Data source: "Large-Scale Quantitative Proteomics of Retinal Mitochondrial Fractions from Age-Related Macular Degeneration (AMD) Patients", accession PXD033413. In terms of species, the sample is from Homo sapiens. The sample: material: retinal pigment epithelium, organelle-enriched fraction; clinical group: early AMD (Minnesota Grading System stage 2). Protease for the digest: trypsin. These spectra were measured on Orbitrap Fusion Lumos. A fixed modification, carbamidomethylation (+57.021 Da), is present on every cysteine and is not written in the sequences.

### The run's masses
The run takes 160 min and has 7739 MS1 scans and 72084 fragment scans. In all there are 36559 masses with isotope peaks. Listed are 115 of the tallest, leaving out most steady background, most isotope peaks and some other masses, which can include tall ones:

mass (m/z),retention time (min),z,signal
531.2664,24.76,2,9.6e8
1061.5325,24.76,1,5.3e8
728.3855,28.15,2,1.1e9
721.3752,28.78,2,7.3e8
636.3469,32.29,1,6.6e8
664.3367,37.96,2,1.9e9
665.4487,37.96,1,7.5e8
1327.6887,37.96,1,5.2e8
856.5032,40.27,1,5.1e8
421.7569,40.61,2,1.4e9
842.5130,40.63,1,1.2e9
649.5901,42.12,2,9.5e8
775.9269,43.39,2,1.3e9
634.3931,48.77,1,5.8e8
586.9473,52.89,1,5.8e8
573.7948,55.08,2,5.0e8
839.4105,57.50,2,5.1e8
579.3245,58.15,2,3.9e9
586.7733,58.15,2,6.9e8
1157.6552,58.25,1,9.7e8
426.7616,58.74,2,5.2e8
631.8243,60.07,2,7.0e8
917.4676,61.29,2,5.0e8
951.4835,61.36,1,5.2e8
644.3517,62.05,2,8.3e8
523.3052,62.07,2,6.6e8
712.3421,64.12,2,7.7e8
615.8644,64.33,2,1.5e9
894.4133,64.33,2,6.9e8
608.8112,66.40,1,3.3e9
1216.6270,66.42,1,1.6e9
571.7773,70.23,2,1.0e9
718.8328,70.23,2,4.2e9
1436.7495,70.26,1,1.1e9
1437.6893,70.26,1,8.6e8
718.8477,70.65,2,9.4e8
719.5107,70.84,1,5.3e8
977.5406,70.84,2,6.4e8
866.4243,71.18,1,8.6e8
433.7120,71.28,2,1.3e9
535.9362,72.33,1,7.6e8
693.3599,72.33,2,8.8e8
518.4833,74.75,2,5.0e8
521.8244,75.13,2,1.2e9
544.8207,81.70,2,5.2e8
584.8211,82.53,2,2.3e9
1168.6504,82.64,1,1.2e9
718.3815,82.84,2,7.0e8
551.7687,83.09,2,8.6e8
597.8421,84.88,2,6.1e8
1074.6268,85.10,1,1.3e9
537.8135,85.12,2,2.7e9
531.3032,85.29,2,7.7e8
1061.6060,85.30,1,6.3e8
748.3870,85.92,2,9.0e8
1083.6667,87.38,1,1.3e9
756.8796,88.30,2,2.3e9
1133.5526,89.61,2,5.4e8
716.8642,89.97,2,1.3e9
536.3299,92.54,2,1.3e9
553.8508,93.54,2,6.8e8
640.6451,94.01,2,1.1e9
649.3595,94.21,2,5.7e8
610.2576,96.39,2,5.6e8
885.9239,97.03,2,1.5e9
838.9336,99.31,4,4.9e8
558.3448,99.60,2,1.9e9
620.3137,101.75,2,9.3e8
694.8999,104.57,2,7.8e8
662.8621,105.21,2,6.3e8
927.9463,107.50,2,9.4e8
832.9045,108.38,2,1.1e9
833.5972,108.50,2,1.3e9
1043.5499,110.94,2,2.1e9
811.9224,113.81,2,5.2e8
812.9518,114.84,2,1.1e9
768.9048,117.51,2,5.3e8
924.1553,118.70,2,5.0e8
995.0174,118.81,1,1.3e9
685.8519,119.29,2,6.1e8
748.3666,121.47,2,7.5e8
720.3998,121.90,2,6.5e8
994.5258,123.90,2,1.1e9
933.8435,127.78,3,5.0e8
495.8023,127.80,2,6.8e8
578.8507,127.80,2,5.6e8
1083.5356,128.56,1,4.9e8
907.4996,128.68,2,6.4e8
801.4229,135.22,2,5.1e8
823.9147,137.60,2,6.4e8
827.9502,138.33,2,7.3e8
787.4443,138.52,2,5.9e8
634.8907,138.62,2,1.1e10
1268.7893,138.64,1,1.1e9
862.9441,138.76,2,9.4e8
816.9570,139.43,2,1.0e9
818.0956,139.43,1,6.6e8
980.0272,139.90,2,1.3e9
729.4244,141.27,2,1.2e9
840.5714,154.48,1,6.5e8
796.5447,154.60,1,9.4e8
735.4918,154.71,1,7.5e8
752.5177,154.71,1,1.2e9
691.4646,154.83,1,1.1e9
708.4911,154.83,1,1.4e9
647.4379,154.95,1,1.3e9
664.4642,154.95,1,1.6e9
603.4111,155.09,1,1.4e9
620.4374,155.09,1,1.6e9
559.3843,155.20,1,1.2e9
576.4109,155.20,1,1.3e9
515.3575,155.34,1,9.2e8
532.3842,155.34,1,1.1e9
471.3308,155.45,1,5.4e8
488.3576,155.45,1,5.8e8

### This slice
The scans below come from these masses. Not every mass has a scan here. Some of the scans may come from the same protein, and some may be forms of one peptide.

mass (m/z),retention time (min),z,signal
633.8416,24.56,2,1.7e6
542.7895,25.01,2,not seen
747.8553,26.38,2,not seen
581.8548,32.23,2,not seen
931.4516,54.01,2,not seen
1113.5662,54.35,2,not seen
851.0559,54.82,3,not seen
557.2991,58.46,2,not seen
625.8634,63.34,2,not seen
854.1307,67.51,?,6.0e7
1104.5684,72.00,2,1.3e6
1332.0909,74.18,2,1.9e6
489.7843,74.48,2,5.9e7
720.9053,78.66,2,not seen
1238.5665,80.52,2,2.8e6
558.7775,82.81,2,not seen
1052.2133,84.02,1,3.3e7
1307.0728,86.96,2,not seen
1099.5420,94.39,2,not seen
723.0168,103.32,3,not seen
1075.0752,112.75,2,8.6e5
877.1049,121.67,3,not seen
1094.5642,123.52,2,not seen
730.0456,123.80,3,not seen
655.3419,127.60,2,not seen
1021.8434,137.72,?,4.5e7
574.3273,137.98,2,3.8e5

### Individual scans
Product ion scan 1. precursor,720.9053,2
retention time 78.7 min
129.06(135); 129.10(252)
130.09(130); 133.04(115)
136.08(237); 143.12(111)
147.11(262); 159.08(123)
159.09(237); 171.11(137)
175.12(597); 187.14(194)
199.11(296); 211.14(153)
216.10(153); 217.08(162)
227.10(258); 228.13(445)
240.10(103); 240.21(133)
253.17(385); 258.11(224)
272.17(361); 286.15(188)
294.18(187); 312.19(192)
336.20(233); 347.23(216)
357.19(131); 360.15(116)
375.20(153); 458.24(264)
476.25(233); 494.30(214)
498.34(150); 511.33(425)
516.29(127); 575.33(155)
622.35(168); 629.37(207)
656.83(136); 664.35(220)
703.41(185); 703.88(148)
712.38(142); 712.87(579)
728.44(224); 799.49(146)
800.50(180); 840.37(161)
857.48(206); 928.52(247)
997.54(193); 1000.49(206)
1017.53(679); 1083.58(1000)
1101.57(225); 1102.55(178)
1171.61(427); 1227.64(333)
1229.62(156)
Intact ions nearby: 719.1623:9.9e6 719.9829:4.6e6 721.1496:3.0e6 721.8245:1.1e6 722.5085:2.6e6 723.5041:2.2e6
Ions assigned: immonium W 159.09, y1 175.12, b2-NH3 253.17, y2-NH3 286.15, b6²⁺ 357.19, y5 516.29, y6 629.37, prec-NH3²⁺ 712.38, y7 728.44, y8 799.49, y9 928.52, y11 1171.61
Peptide: LRGWEAVLAAAQR (confident)
Protein: Reticulophagy regulator 2 (RETREG2, Q8NC44)
Likely co-fragmented peptide: QSGSPEEMVLLPR/2 at m/z 721.87, with b2 216.10, y2 272.17, b4 360.15, y4 498.34, y9 1083.58, y11 1227.64

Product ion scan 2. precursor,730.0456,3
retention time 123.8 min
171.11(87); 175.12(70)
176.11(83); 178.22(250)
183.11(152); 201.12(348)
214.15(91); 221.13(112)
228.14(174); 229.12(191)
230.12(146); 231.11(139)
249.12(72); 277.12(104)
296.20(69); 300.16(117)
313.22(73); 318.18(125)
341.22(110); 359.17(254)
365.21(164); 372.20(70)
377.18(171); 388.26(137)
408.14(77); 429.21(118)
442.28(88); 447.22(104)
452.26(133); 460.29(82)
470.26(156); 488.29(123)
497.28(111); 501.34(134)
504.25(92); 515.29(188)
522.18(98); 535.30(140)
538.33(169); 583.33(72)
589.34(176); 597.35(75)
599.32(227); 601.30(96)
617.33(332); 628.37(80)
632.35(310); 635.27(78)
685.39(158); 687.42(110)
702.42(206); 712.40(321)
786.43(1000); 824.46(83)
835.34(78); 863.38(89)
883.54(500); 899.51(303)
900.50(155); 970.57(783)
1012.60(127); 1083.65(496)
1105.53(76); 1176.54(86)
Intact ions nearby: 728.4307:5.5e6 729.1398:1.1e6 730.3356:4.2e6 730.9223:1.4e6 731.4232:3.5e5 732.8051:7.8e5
Ions assigned: a2 201.12, b2 229.12, y7²⁺ 365.21, int(YED) 408.14, int(NYED) 522.18, y5 535.30, b5-H2O 601.30, y6 632.35, y8 786.43, b7 863.38, y9 899.51, y10 1012.60, b10 1176.54
Peptide: EVINYEDIEALIGPPPHGPK (probable)
Protein: Mitochondrial inner membrane m-AAA protease component paraplegin (SPG7, Q9UQ90)

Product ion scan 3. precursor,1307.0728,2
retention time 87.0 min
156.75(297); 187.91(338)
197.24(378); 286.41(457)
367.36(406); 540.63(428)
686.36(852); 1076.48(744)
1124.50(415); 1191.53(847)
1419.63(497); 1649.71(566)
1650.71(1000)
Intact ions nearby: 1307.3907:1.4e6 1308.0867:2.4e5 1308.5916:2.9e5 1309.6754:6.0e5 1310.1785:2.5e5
Ions assigned: y6 686.36, y10 1076.48, y11 1191.53, y13 1419.63, y15 1649.71, y15 13C 1650.71
Peptide: ESSSPESFITEEVDESSSPQQGTR (possible)
Protein: E3 ubiquitin-protein ligase MGRN1 (MGRN1, O60291), if the peptide is right

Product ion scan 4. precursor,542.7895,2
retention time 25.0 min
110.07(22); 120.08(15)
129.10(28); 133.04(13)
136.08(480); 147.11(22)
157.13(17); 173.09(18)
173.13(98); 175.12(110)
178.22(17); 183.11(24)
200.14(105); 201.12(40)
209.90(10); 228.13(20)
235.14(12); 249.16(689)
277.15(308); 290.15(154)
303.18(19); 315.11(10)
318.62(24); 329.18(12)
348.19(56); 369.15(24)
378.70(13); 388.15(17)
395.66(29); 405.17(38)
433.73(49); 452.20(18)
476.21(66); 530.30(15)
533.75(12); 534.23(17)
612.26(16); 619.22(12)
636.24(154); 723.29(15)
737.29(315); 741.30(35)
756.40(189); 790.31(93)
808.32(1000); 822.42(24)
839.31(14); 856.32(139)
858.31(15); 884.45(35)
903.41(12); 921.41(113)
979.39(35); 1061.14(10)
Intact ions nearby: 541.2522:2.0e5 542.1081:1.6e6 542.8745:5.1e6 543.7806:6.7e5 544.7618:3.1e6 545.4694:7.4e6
Ions assigned: a2 173.13, y1 175.12, b2-H2O 183.11, b2 201.12, y2 303.18, b3 329.18, y6²⁺ 378.70, y7-H2O²⁺ 433.73, y4 530.30, y6 756.40, y7 884.45
Peptide: SIQPEQVQR (probable)
Protein: Proton-coupled zinc antiporter SLC30A9, mitochondrial (SLC30A9, Q6PML9)

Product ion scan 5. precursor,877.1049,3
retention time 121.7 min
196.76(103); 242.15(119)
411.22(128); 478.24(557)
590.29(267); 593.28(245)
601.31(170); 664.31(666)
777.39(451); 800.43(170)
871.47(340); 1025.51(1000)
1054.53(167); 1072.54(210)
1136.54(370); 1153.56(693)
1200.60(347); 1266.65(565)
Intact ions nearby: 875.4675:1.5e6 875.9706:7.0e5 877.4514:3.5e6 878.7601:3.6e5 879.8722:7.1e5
Ions assigned: int(LQ) 242.15, y4 478.24, b5 590.29, y5 593.28, y6 664.31, y7 777.39, b7 800.43, b8 871.47, y9 1025.51, b10-H2O 1054.53, b10 1072.54, y10-NH3 1136.54, y10 1153.56, b11 1200.60, y11 1266.65
Peptide: KQFGEPLASNQYLQFTLADMATR (confident)
Protein: Isobutyryl-CoA dehydrogenase, mitochondrial (ACAD8, Q9UKU7)

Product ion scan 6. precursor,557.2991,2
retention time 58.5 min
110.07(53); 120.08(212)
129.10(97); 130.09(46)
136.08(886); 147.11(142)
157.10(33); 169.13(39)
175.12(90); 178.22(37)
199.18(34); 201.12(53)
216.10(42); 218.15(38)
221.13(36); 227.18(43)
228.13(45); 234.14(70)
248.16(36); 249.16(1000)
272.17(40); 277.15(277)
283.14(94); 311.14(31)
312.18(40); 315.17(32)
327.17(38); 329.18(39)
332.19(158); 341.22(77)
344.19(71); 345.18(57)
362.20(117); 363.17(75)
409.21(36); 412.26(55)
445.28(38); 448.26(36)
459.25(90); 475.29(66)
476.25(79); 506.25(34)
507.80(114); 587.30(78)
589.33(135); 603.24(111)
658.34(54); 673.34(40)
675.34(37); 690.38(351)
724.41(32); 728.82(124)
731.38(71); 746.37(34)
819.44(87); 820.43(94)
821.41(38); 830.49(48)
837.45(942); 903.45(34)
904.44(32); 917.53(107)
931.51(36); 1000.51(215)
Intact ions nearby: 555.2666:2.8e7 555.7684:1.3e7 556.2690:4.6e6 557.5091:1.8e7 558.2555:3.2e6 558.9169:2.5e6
Ions assigned: immonium F 120.08, y1-H2O 129.10, y1-NH3 130.09, immonium Y 136.08, y1 147.11, int(TN) 216.10, int(NL) 228.13, y2 234.14, a2 249.16, b2 277.15, int(YF-CO) 283.14, int(YF) 311.14, int(TNL) 329.18, y3-H2O 344.19, y3-NH3 345.18, y3 362.20, int(FTN) 363.17, y4 475.29, int(FTNL) 476.25, y5 589.33, y6 690.38, y7-H2O 819.44, y7 837.45, y8 1000.51
Peptide: LYFTNLQSK (confident)
Protein: Mechanosensitive cation channel TMEM63B (TMEM63B, Q5T3F8)

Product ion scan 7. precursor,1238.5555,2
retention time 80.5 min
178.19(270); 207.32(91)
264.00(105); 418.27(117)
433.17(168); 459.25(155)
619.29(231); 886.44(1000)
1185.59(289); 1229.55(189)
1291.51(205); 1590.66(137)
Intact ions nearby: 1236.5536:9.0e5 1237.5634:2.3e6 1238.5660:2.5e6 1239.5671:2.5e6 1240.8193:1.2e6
Ions assigned: b8 886.44, b11 1185.59, prec-H2O²⁺ 1229.55, y11 1291.51, y14 1590.66
Peptide: EELSSLQVLDADTFAFCCASGR (possible)
Protein: Integrator complex assembly factor WDR73 (WDR73, Q6P4I2), if the peptide is right

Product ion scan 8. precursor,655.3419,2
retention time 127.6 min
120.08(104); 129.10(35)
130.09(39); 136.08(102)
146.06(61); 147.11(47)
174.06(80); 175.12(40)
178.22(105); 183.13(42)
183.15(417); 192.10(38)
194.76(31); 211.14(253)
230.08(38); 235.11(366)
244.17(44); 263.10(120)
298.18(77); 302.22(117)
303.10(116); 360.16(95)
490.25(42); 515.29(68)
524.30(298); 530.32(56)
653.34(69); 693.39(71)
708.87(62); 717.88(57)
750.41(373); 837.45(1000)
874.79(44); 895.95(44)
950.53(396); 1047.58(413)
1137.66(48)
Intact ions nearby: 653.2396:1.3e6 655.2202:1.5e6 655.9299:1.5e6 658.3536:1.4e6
Ions assigned: immonium F 120.08, immonium Y 136.08, y1 175.12, int(PL-CO) 183.15, int(PL) 211.14, a2 235.11, b2 263.10, int(PLS) 298.18, b3 360.16, y9-H2O²⁺ 515.29, y9²⁺ 524.30, y4 530.32, y5 693.39, y6 750.41, y7 837.45, y8 950.53, y9 1047.58
Peptide: DFPLSGYVE(me)LR (possible); alternatively DFPLSGYVELR(me) (unlikely)
Positional isomers that this scan does not fully resolve.
Protein: NADH dehydrogenase [ubiquinone] iron-sulfur protein 3, mitochondrial (NDUFS3, O75489), if the peptide is right

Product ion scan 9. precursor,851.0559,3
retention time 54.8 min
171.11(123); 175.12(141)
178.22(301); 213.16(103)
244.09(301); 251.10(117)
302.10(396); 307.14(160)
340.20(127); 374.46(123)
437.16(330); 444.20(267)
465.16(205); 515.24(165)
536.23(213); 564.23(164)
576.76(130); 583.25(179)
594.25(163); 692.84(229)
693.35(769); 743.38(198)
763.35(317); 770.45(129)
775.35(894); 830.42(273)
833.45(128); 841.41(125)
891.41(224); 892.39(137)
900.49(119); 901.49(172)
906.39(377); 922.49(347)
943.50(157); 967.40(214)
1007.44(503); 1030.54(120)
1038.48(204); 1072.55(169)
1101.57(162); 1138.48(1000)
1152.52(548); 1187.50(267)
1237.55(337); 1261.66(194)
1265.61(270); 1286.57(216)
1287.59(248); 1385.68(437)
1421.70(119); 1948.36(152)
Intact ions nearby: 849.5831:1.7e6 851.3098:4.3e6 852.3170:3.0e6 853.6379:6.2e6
Ions assigned: y1 175.12, y10²⁺ 576.76, b5 583.25, b11²⁺ 594.25, y7 763.35, y8 891.41, b9 967.40, y9 1038.48, y10 1152.52, b11 1187.50, y11 1265.61, b12 1286.57, y13 1421.70
Peptide: HTEQSPTDAYGVINFQGGSHSYR (probable)
Protein: Transient receptor potential cation channel subfamily M member 7 (TRPM7, Q96QT4)
Likely co-fragmented peptide: GEDYVMTMPYAHCK/2 at m/z 851.36, with b3 302.10, y2 307.14, y3 444.20, b4 465.16, y4 515.24, b5 564.23, y6 775.35, y7 906.39, y8 1007.44, y9 1138.48, y10 1237.55

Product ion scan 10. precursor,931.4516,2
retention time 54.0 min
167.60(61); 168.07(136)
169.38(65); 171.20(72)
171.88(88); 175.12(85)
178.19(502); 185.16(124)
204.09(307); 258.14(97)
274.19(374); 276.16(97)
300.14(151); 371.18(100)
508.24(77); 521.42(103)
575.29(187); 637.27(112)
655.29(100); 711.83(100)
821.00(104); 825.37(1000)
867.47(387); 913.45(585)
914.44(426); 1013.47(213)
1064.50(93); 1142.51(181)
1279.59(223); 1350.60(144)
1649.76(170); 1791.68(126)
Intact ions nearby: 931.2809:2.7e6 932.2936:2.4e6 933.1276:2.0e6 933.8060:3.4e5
Ions assigned: a2 185.16, y2-H2O 258.14, y2 276.16, int(PMA) 300.14, int(PMAA) 371.18, y5-H2O 637.27, y5 655.29, y15²⁺ 825.37, y9 1013.47, y10 1142.51, y11 1279.59, y12 1350.60, y15 1649.76
Peptide: LVPMAAHEASSLYSEEK (probable)
Protein: Tyrosine-protein phosphatase non-receptor type 23 (PTPN23, Q9H3S7)

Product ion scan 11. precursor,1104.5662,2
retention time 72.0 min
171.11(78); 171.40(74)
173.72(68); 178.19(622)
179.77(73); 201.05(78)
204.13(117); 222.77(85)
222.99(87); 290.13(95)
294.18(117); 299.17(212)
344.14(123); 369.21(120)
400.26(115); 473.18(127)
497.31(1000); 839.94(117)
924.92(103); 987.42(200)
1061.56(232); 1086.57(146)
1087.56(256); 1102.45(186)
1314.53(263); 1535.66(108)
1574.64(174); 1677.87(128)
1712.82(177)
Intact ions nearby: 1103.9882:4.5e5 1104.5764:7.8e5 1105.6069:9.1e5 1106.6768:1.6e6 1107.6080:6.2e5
Ions assigned: b2 171.11, y2 204.13, b3 299.17, int(TGPI) 369.21, y4 400.26, y5 497.31, y17 1677.87
Peptide: GLQMTGPISTHSLESTAPPVGK (probable)
Protein: GATOR1 complex protein DEPDC5 (DEPDC5, O75140)
Likely co-fragmented peptide: VEDYEPYPDDGMGYGDYPK/2 at m/z 1105.45, with b3 344.14, y9 987.42, y10 1102.45, y12 1314.53, y14 1574.64

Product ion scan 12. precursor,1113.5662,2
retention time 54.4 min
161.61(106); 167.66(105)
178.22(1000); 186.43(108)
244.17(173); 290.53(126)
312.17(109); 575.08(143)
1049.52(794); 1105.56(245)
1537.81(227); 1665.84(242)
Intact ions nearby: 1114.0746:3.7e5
Ions assigned: y2 244.17, b14 1537.81, b15 1665.84
Peptide: LFYHGPGNLGIRPDQTSEPK (possible)
Protein: NADH-cytochrome b5 reductase 2 (CYB5R2, Q6BCY4), if the peptide is right

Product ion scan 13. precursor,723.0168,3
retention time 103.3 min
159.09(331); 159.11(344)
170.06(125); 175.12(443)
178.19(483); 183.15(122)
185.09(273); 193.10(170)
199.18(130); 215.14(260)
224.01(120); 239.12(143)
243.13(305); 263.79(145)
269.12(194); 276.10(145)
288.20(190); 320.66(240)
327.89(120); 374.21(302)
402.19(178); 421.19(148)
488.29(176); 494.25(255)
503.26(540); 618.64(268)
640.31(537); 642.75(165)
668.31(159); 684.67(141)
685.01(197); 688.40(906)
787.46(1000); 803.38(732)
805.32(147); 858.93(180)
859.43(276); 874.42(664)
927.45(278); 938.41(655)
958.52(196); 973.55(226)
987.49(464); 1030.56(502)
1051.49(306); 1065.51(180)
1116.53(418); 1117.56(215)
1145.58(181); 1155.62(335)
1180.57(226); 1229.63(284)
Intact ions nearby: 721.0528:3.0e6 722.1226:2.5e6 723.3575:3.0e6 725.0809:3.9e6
Ions assigned: y1 175.12, a2 185.09, int(EL-CO) 215.14, int(EL) 243.13, y6²⁺ 320.66, y4 374.21, y7²⁺ 402.19, y9²⁺ 494.25, y5 503.26, y17³⁺ 618.64, y6 640.31, y19³⁺ 684.67, y19³⁺ 13C 685.01, y7 803.38, y16²⁺ 858.93, y16²⁺ 13C 859.43, y8 874.42, y17²⁺ 927.45, b9 938.41, y9 987.49, b10 1051.49, y10 1116.53, b11 1180.57, y11 1229.63
Peptide: DPTHSSAELLELAYHEAAGR (confident)
Protein: GATOR1 complex protein DEPDC5 (DEPDC5, O75140)

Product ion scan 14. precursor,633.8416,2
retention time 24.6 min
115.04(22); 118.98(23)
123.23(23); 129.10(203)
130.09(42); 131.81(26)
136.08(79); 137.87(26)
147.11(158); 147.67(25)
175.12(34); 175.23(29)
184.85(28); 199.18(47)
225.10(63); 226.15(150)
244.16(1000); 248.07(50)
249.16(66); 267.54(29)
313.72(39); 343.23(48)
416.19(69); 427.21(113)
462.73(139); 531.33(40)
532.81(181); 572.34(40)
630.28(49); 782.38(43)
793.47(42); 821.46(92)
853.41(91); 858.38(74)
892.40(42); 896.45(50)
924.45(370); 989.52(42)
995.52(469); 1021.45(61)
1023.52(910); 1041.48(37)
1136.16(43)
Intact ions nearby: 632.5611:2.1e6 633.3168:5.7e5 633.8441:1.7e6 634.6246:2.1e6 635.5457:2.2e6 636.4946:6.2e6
Ions assigned: y1-H2O 129.10, y1-NH3 130.09, y1 147.11, y2-H2O 226.15, y2 244.16, y3 343.23, b4 416.19, b9²⁺ 427.21, b10²⁺ 462.73, y11²⁺ 532.81, b8 782.38, b9 853.41, a10 896.45, b10 924.45, a11 995.52, b11 1023.52
Peptide: SN(deam)GRPPTAAAVPK (probable)
Protein: Mechanosensitive cation channel TMEM63B (TMEM63B, Q5T3F8)

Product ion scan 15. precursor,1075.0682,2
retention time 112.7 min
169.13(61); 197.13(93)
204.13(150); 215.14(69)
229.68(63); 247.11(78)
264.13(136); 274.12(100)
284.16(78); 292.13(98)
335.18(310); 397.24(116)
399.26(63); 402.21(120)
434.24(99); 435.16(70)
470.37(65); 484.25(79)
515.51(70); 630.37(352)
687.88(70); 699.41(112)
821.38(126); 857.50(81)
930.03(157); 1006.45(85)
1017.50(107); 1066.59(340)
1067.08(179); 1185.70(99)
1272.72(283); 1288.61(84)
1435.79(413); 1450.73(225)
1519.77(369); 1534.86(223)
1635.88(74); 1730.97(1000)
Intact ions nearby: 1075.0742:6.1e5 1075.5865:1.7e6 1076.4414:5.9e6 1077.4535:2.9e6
Ions assigned: b2-H2O 197.13, y2 204.13, b2 215.14, b3-H2O 284.16, y3 335.18, b4-H2O 397.24, y4 434.24, y6 630.37, b7 699.41, y14 1450.73, b15 1519.77
Peptide: TLSLVANPSHLEAADPVVMGK (probable)
Protein: 2-oxoglutarate dehydrogenase complex component E1 (OGDH, Q02218)

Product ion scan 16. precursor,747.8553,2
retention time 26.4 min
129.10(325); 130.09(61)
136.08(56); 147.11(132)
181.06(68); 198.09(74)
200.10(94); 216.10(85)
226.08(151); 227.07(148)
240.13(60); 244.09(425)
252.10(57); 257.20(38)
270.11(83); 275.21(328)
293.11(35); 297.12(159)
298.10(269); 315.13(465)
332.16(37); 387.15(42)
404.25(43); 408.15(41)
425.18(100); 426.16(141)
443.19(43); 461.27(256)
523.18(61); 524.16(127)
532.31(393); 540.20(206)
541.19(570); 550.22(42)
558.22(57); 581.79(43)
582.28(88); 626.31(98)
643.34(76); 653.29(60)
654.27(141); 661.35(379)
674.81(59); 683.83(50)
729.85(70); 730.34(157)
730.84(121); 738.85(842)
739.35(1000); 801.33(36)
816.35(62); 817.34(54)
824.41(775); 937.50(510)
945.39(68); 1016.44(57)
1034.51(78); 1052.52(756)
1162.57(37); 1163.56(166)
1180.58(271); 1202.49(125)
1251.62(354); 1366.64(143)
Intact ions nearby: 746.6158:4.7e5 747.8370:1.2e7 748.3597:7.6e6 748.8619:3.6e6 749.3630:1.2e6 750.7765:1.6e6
Ions assigned: y1-H2O 129.10, y1-NH3 130.09, immonium Y 136.08, y1 147.11, int(AQ) 200.10, a2 216.10, b2-H2O 226.08, b2-NH3 227.07, b2 244.09, y2-H2O 257.20, y2 275.21, int(YE) 293.11, b3-H2O 297.12, b3-NH3 298.10, b3 315.13, int(EAGE) 387.15, y3 404.25, b4-H2O 425.18, b4-NH3 426.16, b4 443.19, y4 461.27, y5 532.31, b5-H2O 540.20, b5-NH3 541.19, b5 558.22, y10-H2O²⁺ 581.79, y10-NH3²⁺ 582.28, y11²⁺ 626.31, y6-H2O 643.34, b6-H2O 653.29, b6-NH3 654.27, y6 661.35, b12²⁺ 674.81, y12²⁺ 683.83, prec-H2O²⁺ 738.85, prec-NH3²⁺ 739.35, b7-H2O 816.35, y7 824.41, y8 937.50, b8-H2O 945.39, b9-H2O 1016.44, y9-H2O 1034.51, y9 1052.52, y10-H2O 1162.57, y10-NH3 1163.56, y10 1180.58, b11-H2O 1202.49, y11 1251.62, y12 1366.64
Peptide: QDAQDLYEAGEKK (confident)
Protein: Annexin A4 (ANXA4, P09525)

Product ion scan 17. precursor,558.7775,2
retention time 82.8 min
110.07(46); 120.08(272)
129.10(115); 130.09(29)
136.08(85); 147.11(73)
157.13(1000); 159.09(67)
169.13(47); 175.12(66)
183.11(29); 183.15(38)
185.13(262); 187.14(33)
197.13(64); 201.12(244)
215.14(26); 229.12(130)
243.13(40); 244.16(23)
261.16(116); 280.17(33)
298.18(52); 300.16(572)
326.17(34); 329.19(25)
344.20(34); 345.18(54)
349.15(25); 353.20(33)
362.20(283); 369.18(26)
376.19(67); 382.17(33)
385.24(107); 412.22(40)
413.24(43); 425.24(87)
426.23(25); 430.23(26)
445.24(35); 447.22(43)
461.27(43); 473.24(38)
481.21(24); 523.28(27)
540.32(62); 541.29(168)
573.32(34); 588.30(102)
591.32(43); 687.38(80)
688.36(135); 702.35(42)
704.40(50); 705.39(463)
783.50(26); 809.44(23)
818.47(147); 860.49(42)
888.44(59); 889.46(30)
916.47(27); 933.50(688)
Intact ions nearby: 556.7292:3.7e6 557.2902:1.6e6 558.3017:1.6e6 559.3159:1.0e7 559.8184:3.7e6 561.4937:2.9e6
Ions assigned: immonium W 159.09, y1 175.12, a2 201.12, b2 229.12, y3 329.19, y5 573.32, y6 702.35, y7 888.44
Peptide: EVWEMLGPR (probable)
Protein: Phospholipid-transporting ATPase ABCA7 (ABCA7, Q8IZY2)

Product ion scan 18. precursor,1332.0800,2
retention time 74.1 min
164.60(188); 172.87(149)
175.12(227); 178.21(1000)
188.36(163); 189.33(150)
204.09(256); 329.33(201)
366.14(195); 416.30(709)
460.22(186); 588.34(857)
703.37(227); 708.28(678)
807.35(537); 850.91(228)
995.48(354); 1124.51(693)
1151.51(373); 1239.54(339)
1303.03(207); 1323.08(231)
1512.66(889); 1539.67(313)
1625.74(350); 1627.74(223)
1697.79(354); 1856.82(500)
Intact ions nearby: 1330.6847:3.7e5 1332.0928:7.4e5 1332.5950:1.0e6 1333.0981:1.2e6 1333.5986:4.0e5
Ions assigned: y1 175.12, y3 416.30, y5 588.34, y6 703.37, b6 708.28, b7 807.35, y8 995.48, y9 1124.51, b10 1151.51, y10 1239.54, prec-H2O²⁺ 1323.08, y12 1512.66, b13 1539.67, y13 1625.74, y15 1856.82
Peptide: KGDEYDVCAICLDEYEDGDKLR (confident)
Protein: E3 ubiquitin-protein ligase RNF13 (RNF13, O43567)

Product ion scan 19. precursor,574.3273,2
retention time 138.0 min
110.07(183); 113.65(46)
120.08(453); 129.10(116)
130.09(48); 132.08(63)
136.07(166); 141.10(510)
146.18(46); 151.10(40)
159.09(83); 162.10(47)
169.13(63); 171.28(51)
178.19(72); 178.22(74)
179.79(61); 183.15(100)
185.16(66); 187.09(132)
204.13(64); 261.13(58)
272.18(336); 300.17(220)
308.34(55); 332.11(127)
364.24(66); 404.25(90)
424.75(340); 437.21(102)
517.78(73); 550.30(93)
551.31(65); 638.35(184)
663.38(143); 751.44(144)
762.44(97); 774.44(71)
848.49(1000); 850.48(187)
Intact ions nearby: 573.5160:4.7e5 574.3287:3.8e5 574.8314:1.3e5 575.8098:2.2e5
Ions assigned: immonium F 120.08, y1-H2O 129.10, y1-NH3 130.09, immonium W 159.09, a2 272.18, b2 300.17, y4 404.25, y8²⁺ 424.75, y9²⁺ 517.78, y5 551.31, y6 638.35, y7 751.44, y8 848.49
Peptide: LWPLSFLGSK (confident)
Protein: Isoform 2 of Phosphatidylinositol N-acetylglucosaminyltransferase subunit Q (PIGQ, Q9BRB3-2) (or a close relative)

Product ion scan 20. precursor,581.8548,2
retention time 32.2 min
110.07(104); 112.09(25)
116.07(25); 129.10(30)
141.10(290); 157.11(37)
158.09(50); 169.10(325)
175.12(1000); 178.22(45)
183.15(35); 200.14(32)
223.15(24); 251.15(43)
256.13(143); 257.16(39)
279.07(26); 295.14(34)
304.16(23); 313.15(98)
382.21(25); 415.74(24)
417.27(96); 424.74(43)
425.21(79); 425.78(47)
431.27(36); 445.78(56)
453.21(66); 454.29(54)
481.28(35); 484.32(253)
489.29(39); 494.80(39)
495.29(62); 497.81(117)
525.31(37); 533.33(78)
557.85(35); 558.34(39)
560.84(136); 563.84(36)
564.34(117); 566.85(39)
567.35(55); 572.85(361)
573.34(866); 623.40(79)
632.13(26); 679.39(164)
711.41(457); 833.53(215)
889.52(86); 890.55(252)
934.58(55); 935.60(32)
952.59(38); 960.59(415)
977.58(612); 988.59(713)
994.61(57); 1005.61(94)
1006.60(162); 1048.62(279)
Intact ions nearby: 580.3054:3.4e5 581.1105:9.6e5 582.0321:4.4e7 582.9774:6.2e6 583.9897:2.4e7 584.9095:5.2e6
Ions assigned: immonium R-NH3 112.09, a2 141.10, y1-H2O 157.11, y1-NH3 158.09, b2 169.10, y1 175.12, b3 256.13, y2-NH3 257.16, b4-H2O 295.14, b4 313.15, y7-NH3²⁺ 417.27, y7²⁺ 425.78, y8-NH3²⁺ 445.78, y8²⁺ 454.29, y4 484.32, y9-NH3²⁺ 489.29, b10²⁺ 494.80, y9²⁺ 497.81, y10²⁺ 533.33, prec-H2O²⁺ 572.85, prec-NH3²⁺ 573.34, y5-NH3 623.40, b7 679.39, y7-NH3 833.53, b9 889.52, y8-NH3 890.55, a10 960.59, y9-NH3 977.58, b10 988.59, y9 994.61, y10-NH3 1048.62
Peptide: PASGPIRPIVR (confident)
Protein: Large ribosomal subunit protein eL13 (RPL13, P26373)

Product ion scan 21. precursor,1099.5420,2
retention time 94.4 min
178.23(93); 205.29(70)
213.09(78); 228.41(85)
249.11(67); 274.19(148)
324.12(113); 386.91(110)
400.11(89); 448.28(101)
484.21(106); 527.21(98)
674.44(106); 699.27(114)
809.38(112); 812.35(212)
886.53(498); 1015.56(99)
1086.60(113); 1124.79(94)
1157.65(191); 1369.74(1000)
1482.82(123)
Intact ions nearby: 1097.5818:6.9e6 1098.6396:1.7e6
Ions assigned: b2-NH3 213.09, y4 448.28, int(PDAAE) 484.21, b5-H2O 527.21, y6 674.44, b7-NH3 699.27, b8-NH3 812.35, y8 886.53, y9 1015.56, y10 1086.60, y11 1157.65, y13 1369.74, y14 1482.82
Peptide: QTEEGGNLPDAAEPDIISTIK (probable)
Protein: Transient receptor potential cation channel subfamily M member 7 (TRPM7, Q96QT4)

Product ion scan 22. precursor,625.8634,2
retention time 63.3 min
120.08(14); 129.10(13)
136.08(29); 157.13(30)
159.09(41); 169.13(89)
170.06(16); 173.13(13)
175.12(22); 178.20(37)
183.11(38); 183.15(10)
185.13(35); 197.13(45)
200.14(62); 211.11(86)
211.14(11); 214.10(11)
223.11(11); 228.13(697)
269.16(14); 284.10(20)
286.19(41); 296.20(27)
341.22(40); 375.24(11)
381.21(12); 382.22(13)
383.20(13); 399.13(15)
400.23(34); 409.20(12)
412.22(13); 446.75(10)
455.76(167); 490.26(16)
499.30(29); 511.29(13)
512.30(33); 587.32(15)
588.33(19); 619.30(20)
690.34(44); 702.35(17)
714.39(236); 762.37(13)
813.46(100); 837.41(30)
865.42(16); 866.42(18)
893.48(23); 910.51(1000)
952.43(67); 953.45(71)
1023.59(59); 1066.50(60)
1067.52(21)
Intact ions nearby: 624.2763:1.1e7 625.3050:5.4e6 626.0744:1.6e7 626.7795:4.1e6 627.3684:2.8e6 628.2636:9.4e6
Ions assigned: int(PV-CO) 169.13, int(IP-CO) 183.15, int(PV) 197.13, a2 200.14, b2-NH3 211.11, int(IP) 211.14, b2 228.13, y2-NH3 269.16, y2 286.19, b3 341.22, y3-H2O 382.22, y3-NH3 383.20, y3 400.23, int(PVSQ) 412.22, y8-H2O²⁺ 446.75, y8²⁺ 455.76, y4 499.30, int(PVSQV) 511.29, y9²⁺ 512.30, y6 714.39, y7 813.46, y8-NH3 893.48, y8 910.51, y9 1023.59
Peptide: LNIPVSQVNPR(me) (likely)
Protein: Sodium/potassium-transporting ATPase subunit alpha-1 (ATP1A1, P05023) (or a close relative), if the peptide is right

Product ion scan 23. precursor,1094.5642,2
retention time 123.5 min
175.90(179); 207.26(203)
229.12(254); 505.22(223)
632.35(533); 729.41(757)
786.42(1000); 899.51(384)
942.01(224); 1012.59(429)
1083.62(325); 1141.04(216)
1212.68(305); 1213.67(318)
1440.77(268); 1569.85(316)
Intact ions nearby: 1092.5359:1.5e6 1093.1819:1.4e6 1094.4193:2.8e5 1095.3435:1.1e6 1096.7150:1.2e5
Same neutral mass as scan 2, at another charge and at about the same time. The peaks in common include scan 2's b2, y6, y8, y9 and y10.
Ions assigned: b2 229.12, y6 632.35, y7 729.41, y8 786.42, y9 899.51, y10 1012.59, y11 1083.62, y12 1212.68, y14 1440.77, y15 1569.85
Peptide: EVINYEDIEALIGPPPHGPK (confident)
Protein: Mitochondrial inner membrane m-AAA protease component paraplegin (SPG7, Q9UQ90)

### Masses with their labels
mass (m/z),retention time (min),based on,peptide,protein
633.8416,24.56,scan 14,SN(deam)GRPPTAAAVPK,TMEM63B
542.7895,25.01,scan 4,SIQPEQVQR,SLC30A9
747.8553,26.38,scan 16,QDAQDLYEAGEKK,ANXA4
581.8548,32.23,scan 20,PASGPIRPIVR,RPL13
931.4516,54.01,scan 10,LVPMAAHEASSLYSEEK,PTPN23
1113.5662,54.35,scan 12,LFYHGPGNLGIRPDQTSEPK (uncertain),"CYB5R2, if the peptide is right"
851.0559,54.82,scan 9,HTEQSPTDAYGVINFQGGSHSYR,TRPM7
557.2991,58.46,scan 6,LYFTNLQSK,TMEM63B
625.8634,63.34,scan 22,LNIPVSQVNPR(me) (uncertain),"ATP1A1 (or a close relative), if the peptide is right"
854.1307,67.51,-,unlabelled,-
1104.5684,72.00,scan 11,GLQMTGPISTHSLESTAPPVGK,DEPDC5
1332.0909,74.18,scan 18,KGDEYDVCAICLDEYEDGDKLR,RNF13
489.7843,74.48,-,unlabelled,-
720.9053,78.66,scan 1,LRGWEAVLAAAQR,RETREG2
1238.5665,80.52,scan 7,EELSSLQVLDADTFAFCCASGR (uncertain),"WDR73, if the peptide is right"
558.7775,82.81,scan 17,EVWEMLGPR,ABCA7
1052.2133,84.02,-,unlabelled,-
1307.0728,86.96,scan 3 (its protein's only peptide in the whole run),ESSSPESFITEEVDESSSPQQGTR (uncertain),"MGRN1, if the peptide is right (rests on one peptide)"
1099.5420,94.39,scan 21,QTEEGGNLPDAAEPDIISTIK,TRPM7
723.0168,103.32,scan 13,DPTHSSAELLELAYHEAAGR,DEPDC5
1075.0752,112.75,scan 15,TLSLVANPSHLEAADPVVMGK,OGDH
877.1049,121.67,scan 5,KQFGEPLASNQYLQFTLADMATR,ACAD8
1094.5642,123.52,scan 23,EVINYEDIEALIGPPPHGPK,SPG7
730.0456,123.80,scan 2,EVINYEDIEALIGPPPHGPK,SPG7
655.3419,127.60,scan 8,DFPLSGYVE(me)LR (uncertain),"NDUFS3, if the peptide is right"
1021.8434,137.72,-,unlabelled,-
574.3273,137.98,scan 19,LWPLSFLGSK,PIGQ (or a close relative)

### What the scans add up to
- Scans 6 and 14: 2 peptides of Mechanosensitive cation channel TMEM63B (TMEM63B, Q5T3F8). These scans cover residues 296-304 and 755-767 of its 832 residues.
- Scans 9 and 21: 2 peptides of Transient receptor potential cation channel subfamily M member 7 (TRPM7, Q96QT4). These scans cover residues 83-105 and 331-351 of its 1865 residues.
- Scans 11 and 13: 2 peptides of GATOR1 complex protein DEPDC5 (DEPDC5, O75140). These scans cover residues 650-669 and 1014-1035 of its 1603 residues.